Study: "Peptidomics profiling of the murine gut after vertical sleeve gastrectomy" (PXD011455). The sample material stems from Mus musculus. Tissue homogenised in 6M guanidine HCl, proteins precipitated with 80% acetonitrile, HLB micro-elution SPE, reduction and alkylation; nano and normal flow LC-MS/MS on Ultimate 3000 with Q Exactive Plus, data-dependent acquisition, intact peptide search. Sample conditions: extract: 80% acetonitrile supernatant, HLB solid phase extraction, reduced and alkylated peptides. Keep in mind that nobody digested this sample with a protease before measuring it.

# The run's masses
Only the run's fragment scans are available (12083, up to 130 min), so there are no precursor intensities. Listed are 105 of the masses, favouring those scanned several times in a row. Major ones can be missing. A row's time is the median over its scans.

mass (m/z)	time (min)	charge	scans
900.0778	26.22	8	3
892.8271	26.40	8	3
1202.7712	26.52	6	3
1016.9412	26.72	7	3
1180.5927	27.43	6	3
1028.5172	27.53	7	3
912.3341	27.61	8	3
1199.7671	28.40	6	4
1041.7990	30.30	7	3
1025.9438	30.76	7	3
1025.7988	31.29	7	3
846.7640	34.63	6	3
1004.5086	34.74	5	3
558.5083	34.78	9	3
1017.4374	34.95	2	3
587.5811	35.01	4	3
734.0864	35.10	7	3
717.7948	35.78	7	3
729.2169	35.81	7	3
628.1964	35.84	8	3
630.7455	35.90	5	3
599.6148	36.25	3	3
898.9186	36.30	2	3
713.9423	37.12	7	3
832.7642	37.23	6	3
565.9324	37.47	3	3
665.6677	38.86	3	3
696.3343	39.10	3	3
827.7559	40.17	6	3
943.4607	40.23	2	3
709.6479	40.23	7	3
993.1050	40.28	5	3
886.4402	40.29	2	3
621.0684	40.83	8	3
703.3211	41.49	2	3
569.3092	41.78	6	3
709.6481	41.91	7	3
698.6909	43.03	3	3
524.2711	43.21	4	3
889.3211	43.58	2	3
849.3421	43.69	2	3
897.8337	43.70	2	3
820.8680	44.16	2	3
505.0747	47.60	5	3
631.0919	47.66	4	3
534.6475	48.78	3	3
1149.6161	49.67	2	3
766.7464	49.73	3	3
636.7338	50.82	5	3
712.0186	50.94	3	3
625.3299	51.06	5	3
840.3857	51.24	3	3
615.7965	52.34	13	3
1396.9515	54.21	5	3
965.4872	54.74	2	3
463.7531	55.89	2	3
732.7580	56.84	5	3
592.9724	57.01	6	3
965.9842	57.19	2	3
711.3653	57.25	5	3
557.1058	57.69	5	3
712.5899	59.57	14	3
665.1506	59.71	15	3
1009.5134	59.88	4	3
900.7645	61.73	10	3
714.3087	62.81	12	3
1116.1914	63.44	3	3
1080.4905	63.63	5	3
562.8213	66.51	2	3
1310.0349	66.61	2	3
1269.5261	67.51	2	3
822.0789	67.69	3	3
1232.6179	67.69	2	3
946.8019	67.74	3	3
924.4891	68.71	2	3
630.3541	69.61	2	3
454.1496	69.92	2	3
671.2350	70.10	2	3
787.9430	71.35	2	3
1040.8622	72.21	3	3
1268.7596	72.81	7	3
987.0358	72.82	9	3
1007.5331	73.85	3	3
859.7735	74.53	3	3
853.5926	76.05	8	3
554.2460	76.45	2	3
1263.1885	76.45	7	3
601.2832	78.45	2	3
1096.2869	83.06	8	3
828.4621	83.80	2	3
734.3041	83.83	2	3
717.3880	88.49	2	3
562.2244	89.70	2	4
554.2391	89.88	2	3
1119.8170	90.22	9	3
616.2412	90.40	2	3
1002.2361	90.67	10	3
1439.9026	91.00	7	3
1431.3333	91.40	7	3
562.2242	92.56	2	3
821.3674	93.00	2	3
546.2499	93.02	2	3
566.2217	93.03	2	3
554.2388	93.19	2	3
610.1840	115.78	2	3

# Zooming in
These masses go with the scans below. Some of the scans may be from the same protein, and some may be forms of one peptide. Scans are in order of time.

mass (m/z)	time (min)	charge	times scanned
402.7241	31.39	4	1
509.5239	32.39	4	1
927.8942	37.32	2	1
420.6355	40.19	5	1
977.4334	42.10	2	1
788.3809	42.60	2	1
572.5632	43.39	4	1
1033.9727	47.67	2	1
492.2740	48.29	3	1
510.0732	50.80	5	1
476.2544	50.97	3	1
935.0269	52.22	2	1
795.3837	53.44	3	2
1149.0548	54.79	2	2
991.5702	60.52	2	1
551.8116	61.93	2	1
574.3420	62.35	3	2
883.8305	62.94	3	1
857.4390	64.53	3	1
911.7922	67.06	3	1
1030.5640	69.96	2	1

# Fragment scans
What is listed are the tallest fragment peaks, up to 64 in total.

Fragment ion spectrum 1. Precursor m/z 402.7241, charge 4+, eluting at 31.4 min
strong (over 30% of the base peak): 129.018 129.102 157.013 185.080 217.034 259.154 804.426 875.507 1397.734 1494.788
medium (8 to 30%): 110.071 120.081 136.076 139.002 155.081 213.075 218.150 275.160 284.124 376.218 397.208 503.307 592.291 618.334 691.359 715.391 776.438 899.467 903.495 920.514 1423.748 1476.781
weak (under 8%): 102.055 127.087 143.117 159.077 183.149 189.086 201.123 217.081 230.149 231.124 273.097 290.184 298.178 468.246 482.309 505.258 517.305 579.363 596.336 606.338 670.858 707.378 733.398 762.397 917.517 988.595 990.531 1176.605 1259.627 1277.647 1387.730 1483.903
Peptide candidates:
* LPGELAKHAVSEGTKA | 0.99
Assignments: 102.055 -> imm. E; 110.071 -> imm. H; 183.149 -> a2; 201.123 -> y2-NH3; 218.150 -> y2; 284.124 -> int. PGE; 376.218 -> y4; 397.208 -> b4; 468.246 -> int. PGELA; 505.258 -> y5; 592.291 -> y6; 596.336 -> int. PGELAK; 606.338 -> y12++; 670.858 -> y13++; 691.359 -> y7; 762.397 -> y8; 917.517 -> b9; 1397.734 -> y14; 1476.781 -> y15-H2O; 1494.788 -> y15

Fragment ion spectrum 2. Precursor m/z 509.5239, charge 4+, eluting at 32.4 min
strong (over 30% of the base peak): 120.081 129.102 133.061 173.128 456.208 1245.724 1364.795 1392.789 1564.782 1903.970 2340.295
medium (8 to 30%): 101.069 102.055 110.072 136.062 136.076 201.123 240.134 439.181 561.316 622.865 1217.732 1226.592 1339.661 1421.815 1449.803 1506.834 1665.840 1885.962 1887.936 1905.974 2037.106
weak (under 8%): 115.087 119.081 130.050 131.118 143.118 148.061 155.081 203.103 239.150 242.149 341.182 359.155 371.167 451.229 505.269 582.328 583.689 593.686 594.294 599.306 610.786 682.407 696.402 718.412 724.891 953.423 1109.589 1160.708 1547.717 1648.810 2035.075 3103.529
Peptide candidates:
* IQKTPQIQVYSRHPPEN | 0.98
Assignments: 101.069 -> imm. Q; 102.055 -> imm. E; 110.072 -> imm. H; 133.061 -> y1; 136.076 -> imm. Y; 242.149 -> b2; 359.155 -> y3; 439.181 -> y4-NH3; 456.208 -> y4; 505.269 -> precursor-NH3++++; 696.402 -> b6; 1226.592 -> y10; 1339.661 -> y11; 1564.782 -> y13; 1648.810 -> y14-NH3; 1665.840 -> y14; 1903.970 -> y16-H2O; 2035.075 -> precursor

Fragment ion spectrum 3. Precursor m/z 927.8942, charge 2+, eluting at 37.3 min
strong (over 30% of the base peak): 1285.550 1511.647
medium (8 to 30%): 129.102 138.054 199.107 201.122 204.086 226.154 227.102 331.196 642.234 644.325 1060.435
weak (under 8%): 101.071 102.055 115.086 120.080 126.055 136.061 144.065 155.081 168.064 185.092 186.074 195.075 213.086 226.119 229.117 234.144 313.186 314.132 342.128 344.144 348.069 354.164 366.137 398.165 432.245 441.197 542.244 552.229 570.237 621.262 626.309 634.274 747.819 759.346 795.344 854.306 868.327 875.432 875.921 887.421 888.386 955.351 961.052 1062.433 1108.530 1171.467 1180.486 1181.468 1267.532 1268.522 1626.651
Peptide candidates:
* DLDPEPQGDEDPDTPKS | 0.99
Assignments: 101.071 -> imm. Q; 102.055 -> imm. E; 185.092 -> int. DP-CO; 199.107 -> int. TP; 201.122 -> a2; 213.086 -> int. DP; 226.119 -> int. PQ; 226.154 -> int. PK; 227.102 -> int. PE; 229.117 -> b2; 234.144 -> y2; 313.186 -> y3-H2O; 314.132 -> int. PDT; 331.196 -> y3; 342.128 -> int. DPE; 344.144 -> b3; 398.165 -> int. PQGD; 432.245 -> y4; 441.197 -> b4; 542.244 -> a5; 552.229 -> b5-H2O; 570.237 -> b5; 626.309 -> y6-H2O; 634.274 -> y12-H2O++; 642.234 -> int. PQGDED; 644.325 -> y6; 747.819 -> y14-NH3++; 759.346 -> y7; 795.344 -> b7; 888.386 -> y8; 1060.435 -> y10; 1171.467 -> y11-NH3; 1267.532 -> y12-H2O; 1268.522 -> y12-NH3; 1285.550 -> y12; 1511.647 -> y14; 1626.651 -> y15

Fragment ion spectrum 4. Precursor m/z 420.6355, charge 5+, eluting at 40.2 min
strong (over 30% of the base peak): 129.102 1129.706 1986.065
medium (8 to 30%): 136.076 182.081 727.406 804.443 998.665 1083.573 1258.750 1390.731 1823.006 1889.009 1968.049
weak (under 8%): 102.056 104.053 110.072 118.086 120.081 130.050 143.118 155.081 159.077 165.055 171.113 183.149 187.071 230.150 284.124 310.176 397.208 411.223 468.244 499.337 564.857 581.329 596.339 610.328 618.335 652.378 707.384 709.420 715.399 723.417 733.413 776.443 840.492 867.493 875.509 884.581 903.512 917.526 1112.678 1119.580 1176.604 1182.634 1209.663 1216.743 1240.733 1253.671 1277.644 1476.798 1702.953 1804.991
Relative to scan 1, this peptide measures about 491.27 Da heavier. Shared peaks include scan 1's b4 and b9. Shifted by that mass: scan 1's y4 to 867.493 (y8 here), y6 to 1083.573 (y10 here), y7 to 1182.634 (y11 here), y8 to 1253.671 (y12 here), y14 to 1889.009 (y18 here).
Peptide candidates:
* LPGELAKHAVSEGTKAVTKY | 0.99
Assignments: 102.056 -> imm. E; 110.072 -> imm. H; 136.076 -> imm. Y; 143.118 -> int. AV-CO; 155.081 -> int. PG; 159.077 -> int. GT; 171.113 -> int. AV; 182.081 -> y1; 183.149 -> a2; 187.071 -> int. GE; 230.150 -> int. TK; 284.124 -> int. PGE; 310.176 -> y2; 397.208 -> b4; 411.223 -> y3; 468.244 -> int. PGELA; 581.329 -> b6; 596.339 -> int. PGELAK; 618.335 -> y12-H2O++; 709.420 -> b7; 867.493 -> y8; 917.526 -> b9; 1083.573 -> y10; 1182.634 -> y11; 1253.671 -> y12; 1390.731 -> b14; 1702.953 -> y16; 1889.009 -> y18; 1968.049 -> y19-H2O; 1986.065 -> y19

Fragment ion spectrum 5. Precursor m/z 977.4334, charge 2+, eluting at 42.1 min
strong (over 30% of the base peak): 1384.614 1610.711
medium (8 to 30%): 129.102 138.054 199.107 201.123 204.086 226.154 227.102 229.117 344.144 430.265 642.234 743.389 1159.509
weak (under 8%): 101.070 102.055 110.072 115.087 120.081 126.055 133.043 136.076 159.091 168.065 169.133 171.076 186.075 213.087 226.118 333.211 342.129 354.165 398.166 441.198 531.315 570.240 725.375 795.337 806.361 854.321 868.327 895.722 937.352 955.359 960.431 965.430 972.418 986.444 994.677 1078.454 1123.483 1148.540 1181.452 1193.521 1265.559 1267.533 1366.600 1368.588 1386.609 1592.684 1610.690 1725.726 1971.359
Against scan 3, this peptide measures about 99.08 Da heavier. The peaks in common include scan 3's b2, b3, b4 and b5. Shifted by that mass: scan 3's y3 to 430.265 (y4 here), y4 to 531.315 (y5 here), y6 to 743.389 (y7 here), y10 to 1159.509 (y11 here), y12 to 1384.614 (y13 here).
Peptide candidates:
* DLDPEPQGDEDPDTPKSV | 0.99
Assignments: 101.070 -> imm. Q; 102.055 -> imm. E; 199.107 -> int. TP; 201.123 -> a2; 213.087 -> int. DP; 226.118 -> int. PQ; 226.154 -> int. PK; 227.102 -> int. PE; 229.117 -> b2; 333.211 -> y3; 342.129 -> int. DPE; 344.144 -> b3; 398.166 -> int. PQGD; 430.265 -> y4; 441.198 -> b4; 531.315 -> y5; 570.240 -> b5; 642.234 -> int. PQGDED; 725.375 -> y7-H2O; 743.389 -> y7; 1159.509 -> y11; 1366.600 -> y13-H2O; 1384.614 -> y13; 1592.684 -> y15-H2O; 1610.711 -> y15; 1725.726 -> y16

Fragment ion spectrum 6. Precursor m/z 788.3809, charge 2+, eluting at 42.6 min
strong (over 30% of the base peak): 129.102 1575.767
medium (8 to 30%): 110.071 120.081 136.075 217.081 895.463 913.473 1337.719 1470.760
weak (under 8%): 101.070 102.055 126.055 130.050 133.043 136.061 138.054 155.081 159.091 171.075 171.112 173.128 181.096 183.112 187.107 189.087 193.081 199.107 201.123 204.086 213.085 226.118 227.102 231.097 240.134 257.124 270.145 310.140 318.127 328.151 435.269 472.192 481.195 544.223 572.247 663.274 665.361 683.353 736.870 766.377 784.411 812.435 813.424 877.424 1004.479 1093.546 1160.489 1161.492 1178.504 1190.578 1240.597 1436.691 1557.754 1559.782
Peptide candidates:
* ILAHTEFTPTETDT | 0.90
Assignments: 102.055 -> y1-H2O; 110.071 -> imm. H; 120.081 -> imm. F; 217.081 -> y2-H2O; 310.140 -> int. PTE-H2O; 318.127 -> y3-H2O; 328.151 -> int. PTE; 435.269 -> b4; 544.223 -> int. PTETD; 663.274 -> y6; 665.361 -> b6; 812.435 -> b7; 895.463 -> b8-H2O; 913.473 -> b8; 1093.546 -> b10-H2O; 1240.597 -> b11

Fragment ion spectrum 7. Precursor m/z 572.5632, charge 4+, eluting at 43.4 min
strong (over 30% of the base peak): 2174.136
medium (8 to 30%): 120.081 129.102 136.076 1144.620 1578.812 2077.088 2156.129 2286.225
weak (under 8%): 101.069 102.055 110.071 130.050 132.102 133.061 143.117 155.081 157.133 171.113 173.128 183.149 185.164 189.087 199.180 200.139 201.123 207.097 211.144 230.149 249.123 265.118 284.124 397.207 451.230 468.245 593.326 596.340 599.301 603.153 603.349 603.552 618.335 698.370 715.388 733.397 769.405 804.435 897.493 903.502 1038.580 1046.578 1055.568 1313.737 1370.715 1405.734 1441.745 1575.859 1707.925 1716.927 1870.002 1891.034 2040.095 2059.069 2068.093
Against scan 4, the neutral mass is about 188.08 Da heavier. Shared peaks include scan 4's b4. Moved by the same mass: scan 4's y3 to 599.301 (y5 here), y8 to 1055.568 (y10 here), y11 to 1370.715 (y13 here), y12 to 1441.745 (y14 here), y16 to 1891.034 (y18 here).
Peptide candidates:
* LPGELAKHAVSEGTKAVTKYTS | 0.99
Assignments: 102.055 -> imm. E; 110.071 -> imm. H; 136.076 -> imm. Y; 143.117 -> int. AV-CO; 155.081 -> int. PG; 171.113 -> int. AV; 173.128 -> int. VT-CO; 183.149 -> a2; 189.087 -> y2-H2O; 200.139 -> int. AK; 201.123 -> int. VT; 207.097 -> y2; 211.144 -> b2; 230.149 -> int. TK; 265.118 -> int. YT; 284.124 -> int. PGE; 397.207 -> b4; 468.245 -> int. PGELA; 596.340 -> int. PGELAK; 599.301 -> y5; 698.370 -> y6; 769.405 -> y7; 897.493 -> y8; 1055.568 -> y10; 1370.715 -> y13; 1441.745 -> y14; 1578.812 -> y15; 1891.034 -> y18; 2059.069 -> y20-H2O; 2077.088 -> y20; 2156.129 -> y21-H2O; 2174.136 -> y21

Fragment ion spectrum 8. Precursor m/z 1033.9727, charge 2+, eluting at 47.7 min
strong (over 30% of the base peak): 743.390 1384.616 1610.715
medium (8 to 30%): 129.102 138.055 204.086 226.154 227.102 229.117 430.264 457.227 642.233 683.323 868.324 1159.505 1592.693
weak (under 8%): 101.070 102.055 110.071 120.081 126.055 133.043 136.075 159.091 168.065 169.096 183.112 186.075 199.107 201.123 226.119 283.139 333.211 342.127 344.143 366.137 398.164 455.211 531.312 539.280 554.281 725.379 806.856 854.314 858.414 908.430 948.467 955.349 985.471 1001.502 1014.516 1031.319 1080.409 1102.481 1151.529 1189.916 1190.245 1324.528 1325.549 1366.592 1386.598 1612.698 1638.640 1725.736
Against scan 5, this peptide measures about 113.08 Da heavier. Shared peaks include scan 5's y3, y4, y5, y7, y11, y13, y15 and y16. Moved by the same mass: scan 5's b3 to 457.227 (b4 here), b4 to 554.281 (b5 here), b5 to 683.323 (b6 here).
Peptide candidates:
* LDLDPEPQGDEDPDTPKSV | 0.99
Assignments: 101.070 -> imm. Q; 102.055 -> imm. E; 199.107 -> int. TP; 201.123 -> a2; 226.119 -> int. PQ; 226.154 -> int. PK; 227.102 -> int. PE; 229.117 -> b2; 283.139 -> int. PQG; 333.211 -> y3; 342.127 -> int. DPE; 344.143 -> int. DLD; 398.164 -> int. PQGD; 430.264 -> y4; 455.211 -> int. LDPE; 457.227 -> b4; 531.312 -> y5; 539.280 -> int. PDTPK; 554.281 -> b5; 642.233 -> int. PQGDED; 683.323 -> b6; 725.379 -> y7-H2O; 743.390 -> y7; 858.414 -> y8; 908.430 -> b8; 1102.481 -> y10; 1159.505 -> y11; 1384.616 -> y13; 1592.693 -> y15-H2O; 1610.715 -> y15; 1725.736 -> y16

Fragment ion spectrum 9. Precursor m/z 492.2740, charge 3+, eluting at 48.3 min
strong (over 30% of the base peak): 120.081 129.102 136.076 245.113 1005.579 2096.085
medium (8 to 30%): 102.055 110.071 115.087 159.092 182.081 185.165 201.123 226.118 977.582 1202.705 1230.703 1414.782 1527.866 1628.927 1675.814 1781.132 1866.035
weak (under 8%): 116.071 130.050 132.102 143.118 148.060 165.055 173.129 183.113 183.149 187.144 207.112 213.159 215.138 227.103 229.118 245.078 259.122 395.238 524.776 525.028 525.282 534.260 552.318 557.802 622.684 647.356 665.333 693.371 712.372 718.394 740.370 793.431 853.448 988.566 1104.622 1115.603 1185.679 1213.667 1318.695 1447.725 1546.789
Peptide candidates:
* KNFFQKLVPQPE | 0.90
Assignments: 102.055 -> imm. E; 120.081 -> imm. F; 130.050 -> y1-H2O; 148.060 -> y1; 226.118 -> b2-NH3; 227.103 -> y2-H2O; 245.113 -> y2; 665.333 -> b5; 793.431 -> b6; 988.566 -> b8-NH3; 1005.579 -> b8; 1202.705 -> a10; 1213.667 -> b10-NH3; 1230.703 -> b10

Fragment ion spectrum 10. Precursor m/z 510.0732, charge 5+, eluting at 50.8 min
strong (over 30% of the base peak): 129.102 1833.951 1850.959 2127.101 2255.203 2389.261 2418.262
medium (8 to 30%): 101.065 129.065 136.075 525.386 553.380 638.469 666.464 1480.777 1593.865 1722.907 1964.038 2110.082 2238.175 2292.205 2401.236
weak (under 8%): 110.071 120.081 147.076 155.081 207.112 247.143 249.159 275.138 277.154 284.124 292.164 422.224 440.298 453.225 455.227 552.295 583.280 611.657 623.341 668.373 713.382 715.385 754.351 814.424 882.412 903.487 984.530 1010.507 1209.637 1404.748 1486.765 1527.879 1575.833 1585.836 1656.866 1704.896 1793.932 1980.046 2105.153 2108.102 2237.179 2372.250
Peptide candidates:
* GAYKYIQELWRKKQSDVMRF | 0.99
Assignments: 120.081 -> imm. F; 129.065 -> b2; 136.075 -> imm. Y; 249.159 -> int. YI-CO; 277.154 -> int. YI; 292.164 -> int. YK; 453.225 -> y3; 455.227 -> int. YKY; 552.295 -> y4; 583.280 -> b5; 754.351 -> y6; 882.412 -> y7; 1010.507 -> y8; 1209.637 -> y18++; 1480.777 -> y11; 1575.833 -> y12-H2O; 1593.865 -> y12; 1704.896 -> y13-H2O; 1722.907 -> y13; 1833.951 -> y14-NH3; 1850.959 -> y14; 1964.038 -> y15; 2110.082 -> y16-NH3; 2127.101 -> y16; 2237.179 -> y17-H2O; 2238.175 -> y17-NH3; 2255.203 -> y17; 2401.236 -> y18-NH3; 2418.262 -> y18

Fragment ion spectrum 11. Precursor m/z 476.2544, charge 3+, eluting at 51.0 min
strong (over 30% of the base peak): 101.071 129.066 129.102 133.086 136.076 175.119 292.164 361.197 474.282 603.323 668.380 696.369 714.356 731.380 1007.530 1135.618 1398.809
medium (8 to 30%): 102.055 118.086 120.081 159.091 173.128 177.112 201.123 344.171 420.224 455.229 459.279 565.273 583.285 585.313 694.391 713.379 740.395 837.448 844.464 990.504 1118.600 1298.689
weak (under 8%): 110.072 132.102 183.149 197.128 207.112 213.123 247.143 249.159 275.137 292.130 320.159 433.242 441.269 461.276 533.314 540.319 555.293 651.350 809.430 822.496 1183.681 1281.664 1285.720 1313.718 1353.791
Against scan 10, the neutral mass is about 1119.59 Da lighter. Shared peaks include scan 10's b2 and b5. Moved by the same mass: scan 10's y11 to 361.197 (y2 here), y12 to 474.282 (y3 here), y13 to 603.323 (y4 here), y14 to 731.380 (y5 here), y15 to 844.464 (y6 here).
Peptide candidates:
* GAYKYIQELWR | 0.99
Assignments: 101.071 -> a2; 102.055 -> imm. E; 129.066 -> b2; 136.076 -> imm. Y; 159.091 -> imm. W; 175.119 -> y1; 292.130 -> b3; 292.164 -> int. YK; 344.171 -> y2-NH3; 361.197 -> y2; 420.224 -> b4; 455.229 -> int. YKY; 474.282 -> y3; 555.293 -> a5; 565.273 -> b5-H2O; 583.285 -> b5; 585.313 -> y4-H2O; 603.323 -> y4; 668.380 -> a6; 696.369 -> b6; 713.379 -> y5-H2O; 714.356 -> y5-NH3; 731.380 -> y5; 844.464 -> y6; 990.504 -> y7-NH3; 1007.530 -> y7; 1118.600 -> y8-NH3; 1135.618 -> y8; 1281.664 -> y9-NH3; 1298.689 -> y9

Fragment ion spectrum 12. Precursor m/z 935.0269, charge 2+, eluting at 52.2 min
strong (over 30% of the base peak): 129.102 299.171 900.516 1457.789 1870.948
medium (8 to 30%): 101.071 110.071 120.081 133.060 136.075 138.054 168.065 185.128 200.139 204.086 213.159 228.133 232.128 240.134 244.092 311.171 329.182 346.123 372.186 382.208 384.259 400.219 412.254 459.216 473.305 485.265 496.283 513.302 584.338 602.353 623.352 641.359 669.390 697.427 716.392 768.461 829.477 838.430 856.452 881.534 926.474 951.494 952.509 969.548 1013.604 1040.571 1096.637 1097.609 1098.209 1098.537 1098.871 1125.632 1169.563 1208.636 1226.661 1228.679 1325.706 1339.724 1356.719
Peptide candidates:
* LANLTQSQIALNEKLVN | 0.99
Assignments: 101.071 -> imm. Q; 133.060 -> y1; 185.128 -> b2; 200.139 -> int. NL-CO; 213.159 -> int. LV; 228.133 -> int. NL; 232.128 -> y2; 244.092 -> int. NE; 299.171 -> b3; 311.171 -> int. NLT-H2O; 329.182 -> int. NLT; 372.186 -> int. NEK; 384.259 -> a4; 400.219 -> int. ANLT; 412.254 -> b4; 473.305 -> y4; 513.302 -> b5; 584.338 -> y5-H2O; 602.353 -> y5; 623.352 -> b6-H2O; 641.359 -> b6; 716.392 -> y6; 829.477 -> y7; 838.430 -> b8-H2O; 856.452 -> b8; 900.516 -> y8; 952.509 -> b9-NH3; 1013.604 -> y9; 1040.571 -> b10; 1228.679 -> y11; 1339.724 -> y12-NH3; 1457.789 -> y13

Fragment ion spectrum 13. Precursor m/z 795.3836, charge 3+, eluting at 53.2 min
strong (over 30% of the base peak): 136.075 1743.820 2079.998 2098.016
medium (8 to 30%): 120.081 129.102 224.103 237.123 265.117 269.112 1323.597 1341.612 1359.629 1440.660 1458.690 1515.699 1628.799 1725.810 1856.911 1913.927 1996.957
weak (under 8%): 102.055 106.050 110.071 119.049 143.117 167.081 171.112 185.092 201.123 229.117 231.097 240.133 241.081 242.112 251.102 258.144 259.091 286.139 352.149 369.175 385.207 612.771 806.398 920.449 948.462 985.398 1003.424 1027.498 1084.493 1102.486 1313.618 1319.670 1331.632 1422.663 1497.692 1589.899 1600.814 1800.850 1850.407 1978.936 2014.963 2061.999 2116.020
Peptide candidates:
* EEEDKKEDVGTVVGIDLGTTYS | 0.99
Assignments: 102.055 -> a1; 106.050 -> y1; 136.075 -> imm. Y; 143.117 -> int. GI-CO; 171.112 -> int. GI; 201.123 -> int. TV; 229.117 -> int. ID; 231.097 -> a2; 237.123 -> int. TY-CO; 240.133 -> int. KE-H2O; 241.081 -> b2-H2O; 251.102 -> y2-H2O; 258.144 -> int. KE; 259.091 -> b2; 265.117 -> int. TY; 269.112 -> y2; 286.139 -> int. GID; 352.149 -> y3-H2O; 385.207 -> int. VGID; 920.449 -> b17-NH3++; 948.462 -> b18-H2O++; 985.398 -> b8-H2O; 1003.424 -> b8; 1102.486 -> b9; 1331.632 -> a12; 1341.612 -> b12-H2O; 1359.629 -> b12; 1458.690 -> b13; 1497.692 -> b14-H2O; 1515.699 -> b14; 1628.799 -> b15; 1725.810 -> b16-H2O; 1743.820 -> b16; 1856.911 -> b17; 1913.927 -> b18; 1996.957 -> b19-H2O; 2014.963 -> b19; 2098.016 -> b20-H2O; 2116.020 -> b20

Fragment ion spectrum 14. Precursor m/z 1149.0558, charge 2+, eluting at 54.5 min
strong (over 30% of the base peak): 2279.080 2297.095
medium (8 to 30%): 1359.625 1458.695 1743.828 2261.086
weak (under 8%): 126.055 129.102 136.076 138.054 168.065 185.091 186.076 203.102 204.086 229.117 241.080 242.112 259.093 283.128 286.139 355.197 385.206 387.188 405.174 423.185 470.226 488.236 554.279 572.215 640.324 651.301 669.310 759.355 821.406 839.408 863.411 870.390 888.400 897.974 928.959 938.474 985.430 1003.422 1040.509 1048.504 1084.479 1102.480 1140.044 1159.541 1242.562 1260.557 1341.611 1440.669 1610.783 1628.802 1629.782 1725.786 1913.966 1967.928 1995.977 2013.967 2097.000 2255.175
Relative to scan 13, this peptide measures about 87.03 Da lighter. Shared peaks include that scan's b2, b8, b9, b12, b13, b15 and b16.
Peptide candidates:
* EEEDKKEDVGTVVGIDLGTTY | 0.99
Assignments: 136.076 -> imm. Y; 241.080 -> b2-H2O; 259.093 -> b2; 283.128 -> y2; 286.139 -> int. GID; 385.206 -> int. VGID; 387.188 -> int. DLGT; 423.185 -> y4-H2O; 554.279 -> y5; 651.301 -> y6-H2O; 669.310 -> y6; 759.355 -> b6; 821.406 -> y8-H2O; 839.408 -> y8; 863.411 -> b16-H2O++; 870.390 -> b7-H2O; 888.400 -> b7; 897.974 -> y17++; 928.959 -> b17++; 938.474 -> y9; 1003.422 -> b8; 1084.479 -> b9-H2O; 1102.480 -> b9; 1140.044 -> precursor-H2O++; 1242.562 -> b11-H2O; 1260.557 -> b11; 1341.611 -> b12-H2O; 1359.625 -> b12; 1440.669 -> b13-H2O; 1458.695 -> b13; 1610.783 -> b15-H2O; 1628.802 -> b15; 1743.828 -> b16; 2297.095 -> precursor

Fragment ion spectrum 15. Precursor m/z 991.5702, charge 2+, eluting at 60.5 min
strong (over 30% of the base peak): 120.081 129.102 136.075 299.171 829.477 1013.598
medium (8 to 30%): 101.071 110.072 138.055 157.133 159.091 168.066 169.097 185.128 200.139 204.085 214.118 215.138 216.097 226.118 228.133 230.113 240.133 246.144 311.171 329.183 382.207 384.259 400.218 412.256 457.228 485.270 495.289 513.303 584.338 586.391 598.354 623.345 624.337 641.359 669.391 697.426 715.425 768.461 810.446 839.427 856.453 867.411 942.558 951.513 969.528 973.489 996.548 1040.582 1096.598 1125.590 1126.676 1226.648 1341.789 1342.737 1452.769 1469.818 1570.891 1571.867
Against scan 12, this peptide measures about 113.09 Da heavier. The peaks in common include scan 12's b2, b3, b4, b5, b6, b8 and b10. Moved by the same mass: that scan's y1 to 246.144 (y2 here), y4 to 586.391 (y5 here), y5 to 715.425 (y6 here), y6 to 829.477 (y7 here), y7 to 942.558 (y8 here).
Peptide candidates:
* LANLTQSQIALNEKLVNL | 0.99
Assignments: 101.071 -> imm. Q; 157.133 -> a2; 185.128 -> b2; 214.118 -> int. VN; 215.138 -> int. LT; 216.097 -> int. QS; 228.133 -> y2-H2O; 230.113 -> int. TQ; 246.144 -> y2; 299.171 -> b3; 311.171 -> int. NLT-H2O; 329.183 -> int. NLT; 384.259 -> a4; 400.218 -> int. ANLT; 412.256 -> b4; 485.270 -> int. LNEK; 495.289 -> b5-H2O; 513.303 -> b5; 586.391 -> y5; 623.345 -> b6-H2O; 624.337 -> b6-NH3; 641.359 -> b6; 697.426 -> y6-H2O; 715.425 -> y6; 810.446 -> b15-H2O++; 829.477 -> y7; 839.427 -> b8-NH3; 856.453 -> b8; 942.558 -> y8; 951.513 -> b9-H2O; 969.528 -> b9; 1013.598 -> y9; 1040.582 -> b10; 1126.676 -> y10; 1341.789 -> y12; 1469.818 -> y13; 1570.891 -> y14

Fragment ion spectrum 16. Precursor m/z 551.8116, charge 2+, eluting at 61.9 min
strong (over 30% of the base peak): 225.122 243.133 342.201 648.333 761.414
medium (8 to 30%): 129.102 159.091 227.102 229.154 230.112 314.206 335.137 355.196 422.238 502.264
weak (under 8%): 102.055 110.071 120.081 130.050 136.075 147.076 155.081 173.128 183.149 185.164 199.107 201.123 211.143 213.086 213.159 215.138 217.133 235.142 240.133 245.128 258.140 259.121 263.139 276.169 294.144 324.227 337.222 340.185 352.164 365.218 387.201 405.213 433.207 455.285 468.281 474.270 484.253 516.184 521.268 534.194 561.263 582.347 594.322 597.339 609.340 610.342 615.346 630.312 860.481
Peptide candidates:
* [+42.0106]-SLVIPEKFQ | 0.95
Assignments: 102.055 -> a1; 120.081 -> imm. F; 130.050 -> b1; 147.076 -> y1; 183.149 -> int. IP-CO; 185.164 -> int. LV-CO; 199.107 -> int. PE-CO; 211.143 -> int. IP; 213.159 -> int. LV; 215.138 -> a2; 225.122 -> b2-H2O; 227.102 -> int. PE; 243.133 -> b2; 276.169 -> int. KF; 294.144 -> y2; 314.206 -> a3; 340.185 -> int. IPE; 342.201 -> b3; 355.196 -> int. PEK; 405.213 -> y3-NH3; 422.238 -> y3; 455.285 -> b4; 468.281 -> int. IPEK; 502.264 -> int. PEKF; 648.333 -> y5; 761.414 -> y6; 860.481 -> y7

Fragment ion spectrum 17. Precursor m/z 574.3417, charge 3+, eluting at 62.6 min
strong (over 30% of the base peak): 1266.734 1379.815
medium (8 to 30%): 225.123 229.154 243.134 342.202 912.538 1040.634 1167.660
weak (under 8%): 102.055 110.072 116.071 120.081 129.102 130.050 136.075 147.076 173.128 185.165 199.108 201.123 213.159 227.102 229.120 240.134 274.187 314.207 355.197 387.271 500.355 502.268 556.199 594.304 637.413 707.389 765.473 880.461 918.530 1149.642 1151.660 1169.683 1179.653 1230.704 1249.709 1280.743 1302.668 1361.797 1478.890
Compared with scan 16, this peptide measures about 618.39 Da heavier. Shared peaks include that scan's b1, b2 and b3. Shifted by that mass: scan 16's y1 to 765.473 (y6 here), y2 to 912.538 (y7 here), y3 to 1040.634 (y8 here), y5 to 1266.734 (y10 here), y6 to 1379.815 (y11 here).
Peptide candidates:
* [+42.0106]-SLVIPEKFQHILRV | 0.99
Assignments: 102.055 -> a1; 110.072 -> imm. H; 120.081 -> imm. F; 130.050 -> b1; 185.165 -> int. LV-CO; 199.108 -> int. PE-CO; 213.159 -> int. LV; 225.123 -> b2-H2O; 227.102 -> int. PE; 243.134 -> b2; 274.187 -> y2; 314.207 -> a3; 342.202 -> b3; 355.197 -> int. PEK; 387.271 -> y3; 500.355 -> y4; 502.268 -> int. PEKF; 637.413 -> y5; 765.473 -> y6; 912.538 -> y7; 1040.634 -> y8; 1151.660 -> y9-H2O; 1169.683 -> y9; 1249.709 -> y10-NH3; 1266.734 -> y10; 1361.797 -> y11-H2O; 1379.815 -> y11; 1478.890 -> y12

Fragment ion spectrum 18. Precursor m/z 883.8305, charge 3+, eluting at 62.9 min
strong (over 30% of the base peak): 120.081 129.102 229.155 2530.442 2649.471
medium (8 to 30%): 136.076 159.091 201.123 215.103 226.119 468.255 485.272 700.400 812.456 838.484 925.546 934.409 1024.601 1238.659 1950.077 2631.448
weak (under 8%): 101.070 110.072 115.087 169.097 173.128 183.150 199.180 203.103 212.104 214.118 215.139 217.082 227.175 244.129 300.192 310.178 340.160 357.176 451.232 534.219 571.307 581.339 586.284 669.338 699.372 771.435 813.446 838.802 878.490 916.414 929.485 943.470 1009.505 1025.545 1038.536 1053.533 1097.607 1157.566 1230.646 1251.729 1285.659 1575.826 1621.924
Peptide candidates:
* [+42.0106]-ATLKDQLIVNLLKEEQAPQNKIT | 0.99
Assignments: 101.070 -> imm. Q; 215.103 -> b2; 215.139 -> y2-H2O; 300.192 -> a3; 310.178 -> b3-H2O; 340.160 -> int. PQN; 357.176 -> int. DQL; 468.255 -> int. PQNK; 485.272 -> int. LKDQ; 571.307 -> b5; 581.339 -> int. PQNKI; 699.372 -> b6; 700.400 -> y6; 771.435 -> y7; 812.456 -> b7; 813.446 -> y14++; 925.546 -> b8; 1024.601 -> b9; 1097.607 -> y19++; 1157.566 -> y10; 1251.729 -> b11; 1285.659 -> y11; 1621.924 -> b14; 1950.077 -> b17; 2530.442 -> b22; 2649.471 -> precursor

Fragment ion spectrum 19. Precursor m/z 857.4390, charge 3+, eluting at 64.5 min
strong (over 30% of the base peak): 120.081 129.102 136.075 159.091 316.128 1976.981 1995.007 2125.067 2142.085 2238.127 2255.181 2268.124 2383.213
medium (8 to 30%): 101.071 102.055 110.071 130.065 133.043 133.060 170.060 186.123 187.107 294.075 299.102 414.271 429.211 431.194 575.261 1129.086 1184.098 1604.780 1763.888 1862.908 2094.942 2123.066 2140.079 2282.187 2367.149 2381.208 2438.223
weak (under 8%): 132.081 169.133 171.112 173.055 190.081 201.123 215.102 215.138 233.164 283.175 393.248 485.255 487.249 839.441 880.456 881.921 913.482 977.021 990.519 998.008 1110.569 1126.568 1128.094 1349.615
Peptide candidates:
* WEIFPNTFRC[+57.0215]VYVRSAIQLGN | 0.90
Assignments: 101.071 -> imm. Q; 102.055 -> imm. E; 120.081 -> imm. F; 133.043 -> imm. C(cam); 133.060 -> y1; 136.075 -> imm. Y; 159.091 -> imm. W; 171.112 -> int. LG; 173.055 -> y2-NH3; 190.081 -> y2; 316.128 -> b2; 429.211 -> b3; 998.008 -> y17++; 1128.094 -> y19++; 1184.098 -> y20-NH3++; 1976.981 -> y17-H2O; 1995.007 -> y17; 2123.066 -> b17-NH3; 2125.067 -> y18-NH3; 2140.079 -> b17; 2142.085 -> y18; 2238.127 -> y19-NH3; 2255.181 -> y19; 2268.124 -> b18; 2367.149 -> y20-NH3; 2381.208 -> b19; 2438.223 -> b20

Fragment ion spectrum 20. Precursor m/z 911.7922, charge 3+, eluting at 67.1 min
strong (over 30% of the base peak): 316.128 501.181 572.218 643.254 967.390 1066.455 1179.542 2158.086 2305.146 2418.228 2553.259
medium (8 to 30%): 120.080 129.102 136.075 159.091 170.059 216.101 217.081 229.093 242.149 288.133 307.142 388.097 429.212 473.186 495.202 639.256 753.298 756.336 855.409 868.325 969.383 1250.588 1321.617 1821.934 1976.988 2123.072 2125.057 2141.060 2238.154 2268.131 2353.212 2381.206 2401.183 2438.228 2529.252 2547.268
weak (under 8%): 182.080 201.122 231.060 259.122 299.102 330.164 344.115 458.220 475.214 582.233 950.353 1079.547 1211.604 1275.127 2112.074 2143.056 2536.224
Relative to scan 19, the neutral mass is about 163.06 Da heavier. Shared peaks include scan 19's b2, b3, b18, b19 and b20. Shifted by that mass, divided by the ion's charge: that scan's y17 to 2158.086 (y18 here), y17++ to 1079.547 (y18++ here), y18 to 2305.146 (y19 here), y19 to 2418.228 (y20 here).
Peptide candidates:
* WEIFPNTFRC[+57.0215]VYVRSAIQLGNY | 0.90
Assignments: 120.080 -> imm. F; 136.075 -> imm. Y; 159.091 -> imm. W; 182.080 -> y1; 288.133 -> a2; 316.128 -> b2; 429.212 -> b3; 1079.547 -> y18++; 2141.060 -> y18-NH3; 2158.086 -> y18; 2268.131 -> b18; 2305.146 -> y19; 2353.212 -> a19; 2381.206 -> b19; 2401.183 -> y20-NH3; 2418.228 -> y20; 2438.228 -> b20; 2529.252 -> y21-H2O; 2547.268 -> y21
Probably mixed in: SELQLSTGNGLFVNNDL (2+), giving 217.081 -> b2; 330.164 -> b3; 458.220 -> b4; 475.214 -> y4; 1250.588 -> y12

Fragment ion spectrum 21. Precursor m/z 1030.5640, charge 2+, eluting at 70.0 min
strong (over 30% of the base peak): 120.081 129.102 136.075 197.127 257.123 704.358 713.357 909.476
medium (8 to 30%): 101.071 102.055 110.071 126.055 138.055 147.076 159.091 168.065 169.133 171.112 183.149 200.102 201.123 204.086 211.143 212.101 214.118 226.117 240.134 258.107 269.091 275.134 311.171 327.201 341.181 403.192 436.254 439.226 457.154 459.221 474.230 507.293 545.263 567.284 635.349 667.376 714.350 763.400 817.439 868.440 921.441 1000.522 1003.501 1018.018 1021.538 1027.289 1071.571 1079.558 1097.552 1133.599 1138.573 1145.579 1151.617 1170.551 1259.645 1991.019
Peptide candidates:
* GSPVIAAANSLGIPVPAAAGAQQ | 0.90
Assignments: 101.071 -> imm. Q; 147.076 -> y1; 200.102 -> int. AAG; 214.118 -> a3; 240.134 -> int. PAA; 257.123 -> y2-H2O; 258.107 -> y2-NH3; 275.134 -> y2; 311.171 -> int. PAAA; 327.201 -> int. IAAA; 341.181 -> b4; 403.192 -> y4; 436.254 -> b5-H2O; 439.226 -> int. PAAAGA; 474.230 -> y5; 507.293 -> b6-H2O; 545.263 -> y6; 667.376 -> b8; 713.357 -> y8; 763.400 -> b9-H2O; 868.440 -> b10; 909.476 -> y10

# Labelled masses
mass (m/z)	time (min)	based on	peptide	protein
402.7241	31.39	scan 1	LPGELAKHAVSEGTKA	H2bu2 (or a close relative)
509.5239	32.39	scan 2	IQKTPQIQVYSRHPPEN	B2m
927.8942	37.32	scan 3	DLDPEPQGDEDPDTPKS	Camp
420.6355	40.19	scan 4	LPGELAKHAVSEGTKAVTKY	H2bu2 (or a close relative)
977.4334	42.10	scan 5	DLDPEPQGDEDPDTPKSV	Camp
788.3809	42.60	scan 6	ILAHTEFTPTETDT	B2m
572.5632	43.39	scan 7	LPGELAKHAVSEGTKAVTKYTS	H2bu2 (or a close relative)
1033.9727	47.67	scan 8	LDLDPEPQGDEDPDTPKSV	Camp
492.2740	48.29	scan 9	KNFFQKLVPQPE	Camp
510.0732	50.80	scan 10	GAYKYIQELWRKKQSDVMRF	Rpl15
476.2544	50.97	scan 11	GAYKYIQELWR	Rpl15
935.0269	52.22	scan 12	LANLTQSQIALNEKLVN	Eif3f
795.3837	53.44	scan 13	EEEDKKEDVGTVVGIDLGTTYS	Hspa5
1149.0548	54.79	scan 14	EEEDKKEDVGTVVGIDLGTTY	Hspa5
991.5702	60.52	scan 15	LANLTQSQIALNEKLVNL	Eif3f
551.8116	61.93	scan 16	[+42.0106]-SLVIPEKFQ	Rps18
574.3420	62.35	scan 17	[+42.0106]-SLVIPEKFQHILRV	Rps18
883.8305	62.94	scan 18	[+42.0106]-ATLKDQLIVNLLKEEQAPQNKIT	Ldha
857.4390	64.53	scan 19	WEIFPNTFRC[+57.0215]VYVRSAIQLGN	Dcn
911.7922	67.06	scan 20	WEIFPNTFRC[+57.0215]VYVRSAIQLGNY	Dcn
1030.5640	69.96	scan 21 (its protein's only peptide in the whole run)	GSPVIAAANSLGIPVPAAAGAQQ	Csnk2a1 (rests on one peptide)

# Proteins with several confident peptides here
- Scans 1, 4 and 7: 3 peptides of H2B.U histone 2 (H2bu2, Q9D2U9). These scans cover residues 103-124 of its 126 residues. Each could also come from a close relative.
- Scans 2 and 6: 2 peptides of Beta-2-microglobulin (B2m, P01887). These scans cover residues 21-37 and 84-97 of its 119 residues.
- Scans 3, 5, 8 and 9: 4 peptides of Cathelicidin antimicrobial peptide (Camp, P51437). These scans cover residues 56-74 and 161-172 of its 172 residues.
- Scans 10 and 11: 2 peptides of Large ribosomal subunit protein eL15 (Rpl15, Q9CZM2). These scans cover residues 2-21 of its 204 residues.
- Scans 12 and 15: 2 peptides of Eukaryotic translation initiation factor 3 subunit F (Eif3f, Q9DCH4). These scans cover residues 344-361 of its 361 residues.
- Scans 13 and 14: 2 peptides of Endoplasmic reticulum chaperone BiP (Hspa5, P20029). These scans cover residues 20-41 of its 655 residues.
- Scans 16 and 17: 2 peptides of Small ribosomal subunit protein uS13 (Rps18, P62270). These scans cover residues 2-15 of its 152 residues.
- Scans 19 and 20: 2 peptides of Decorin (Dcn, P28654). These scans cover residues 332-353 of its 354 residues.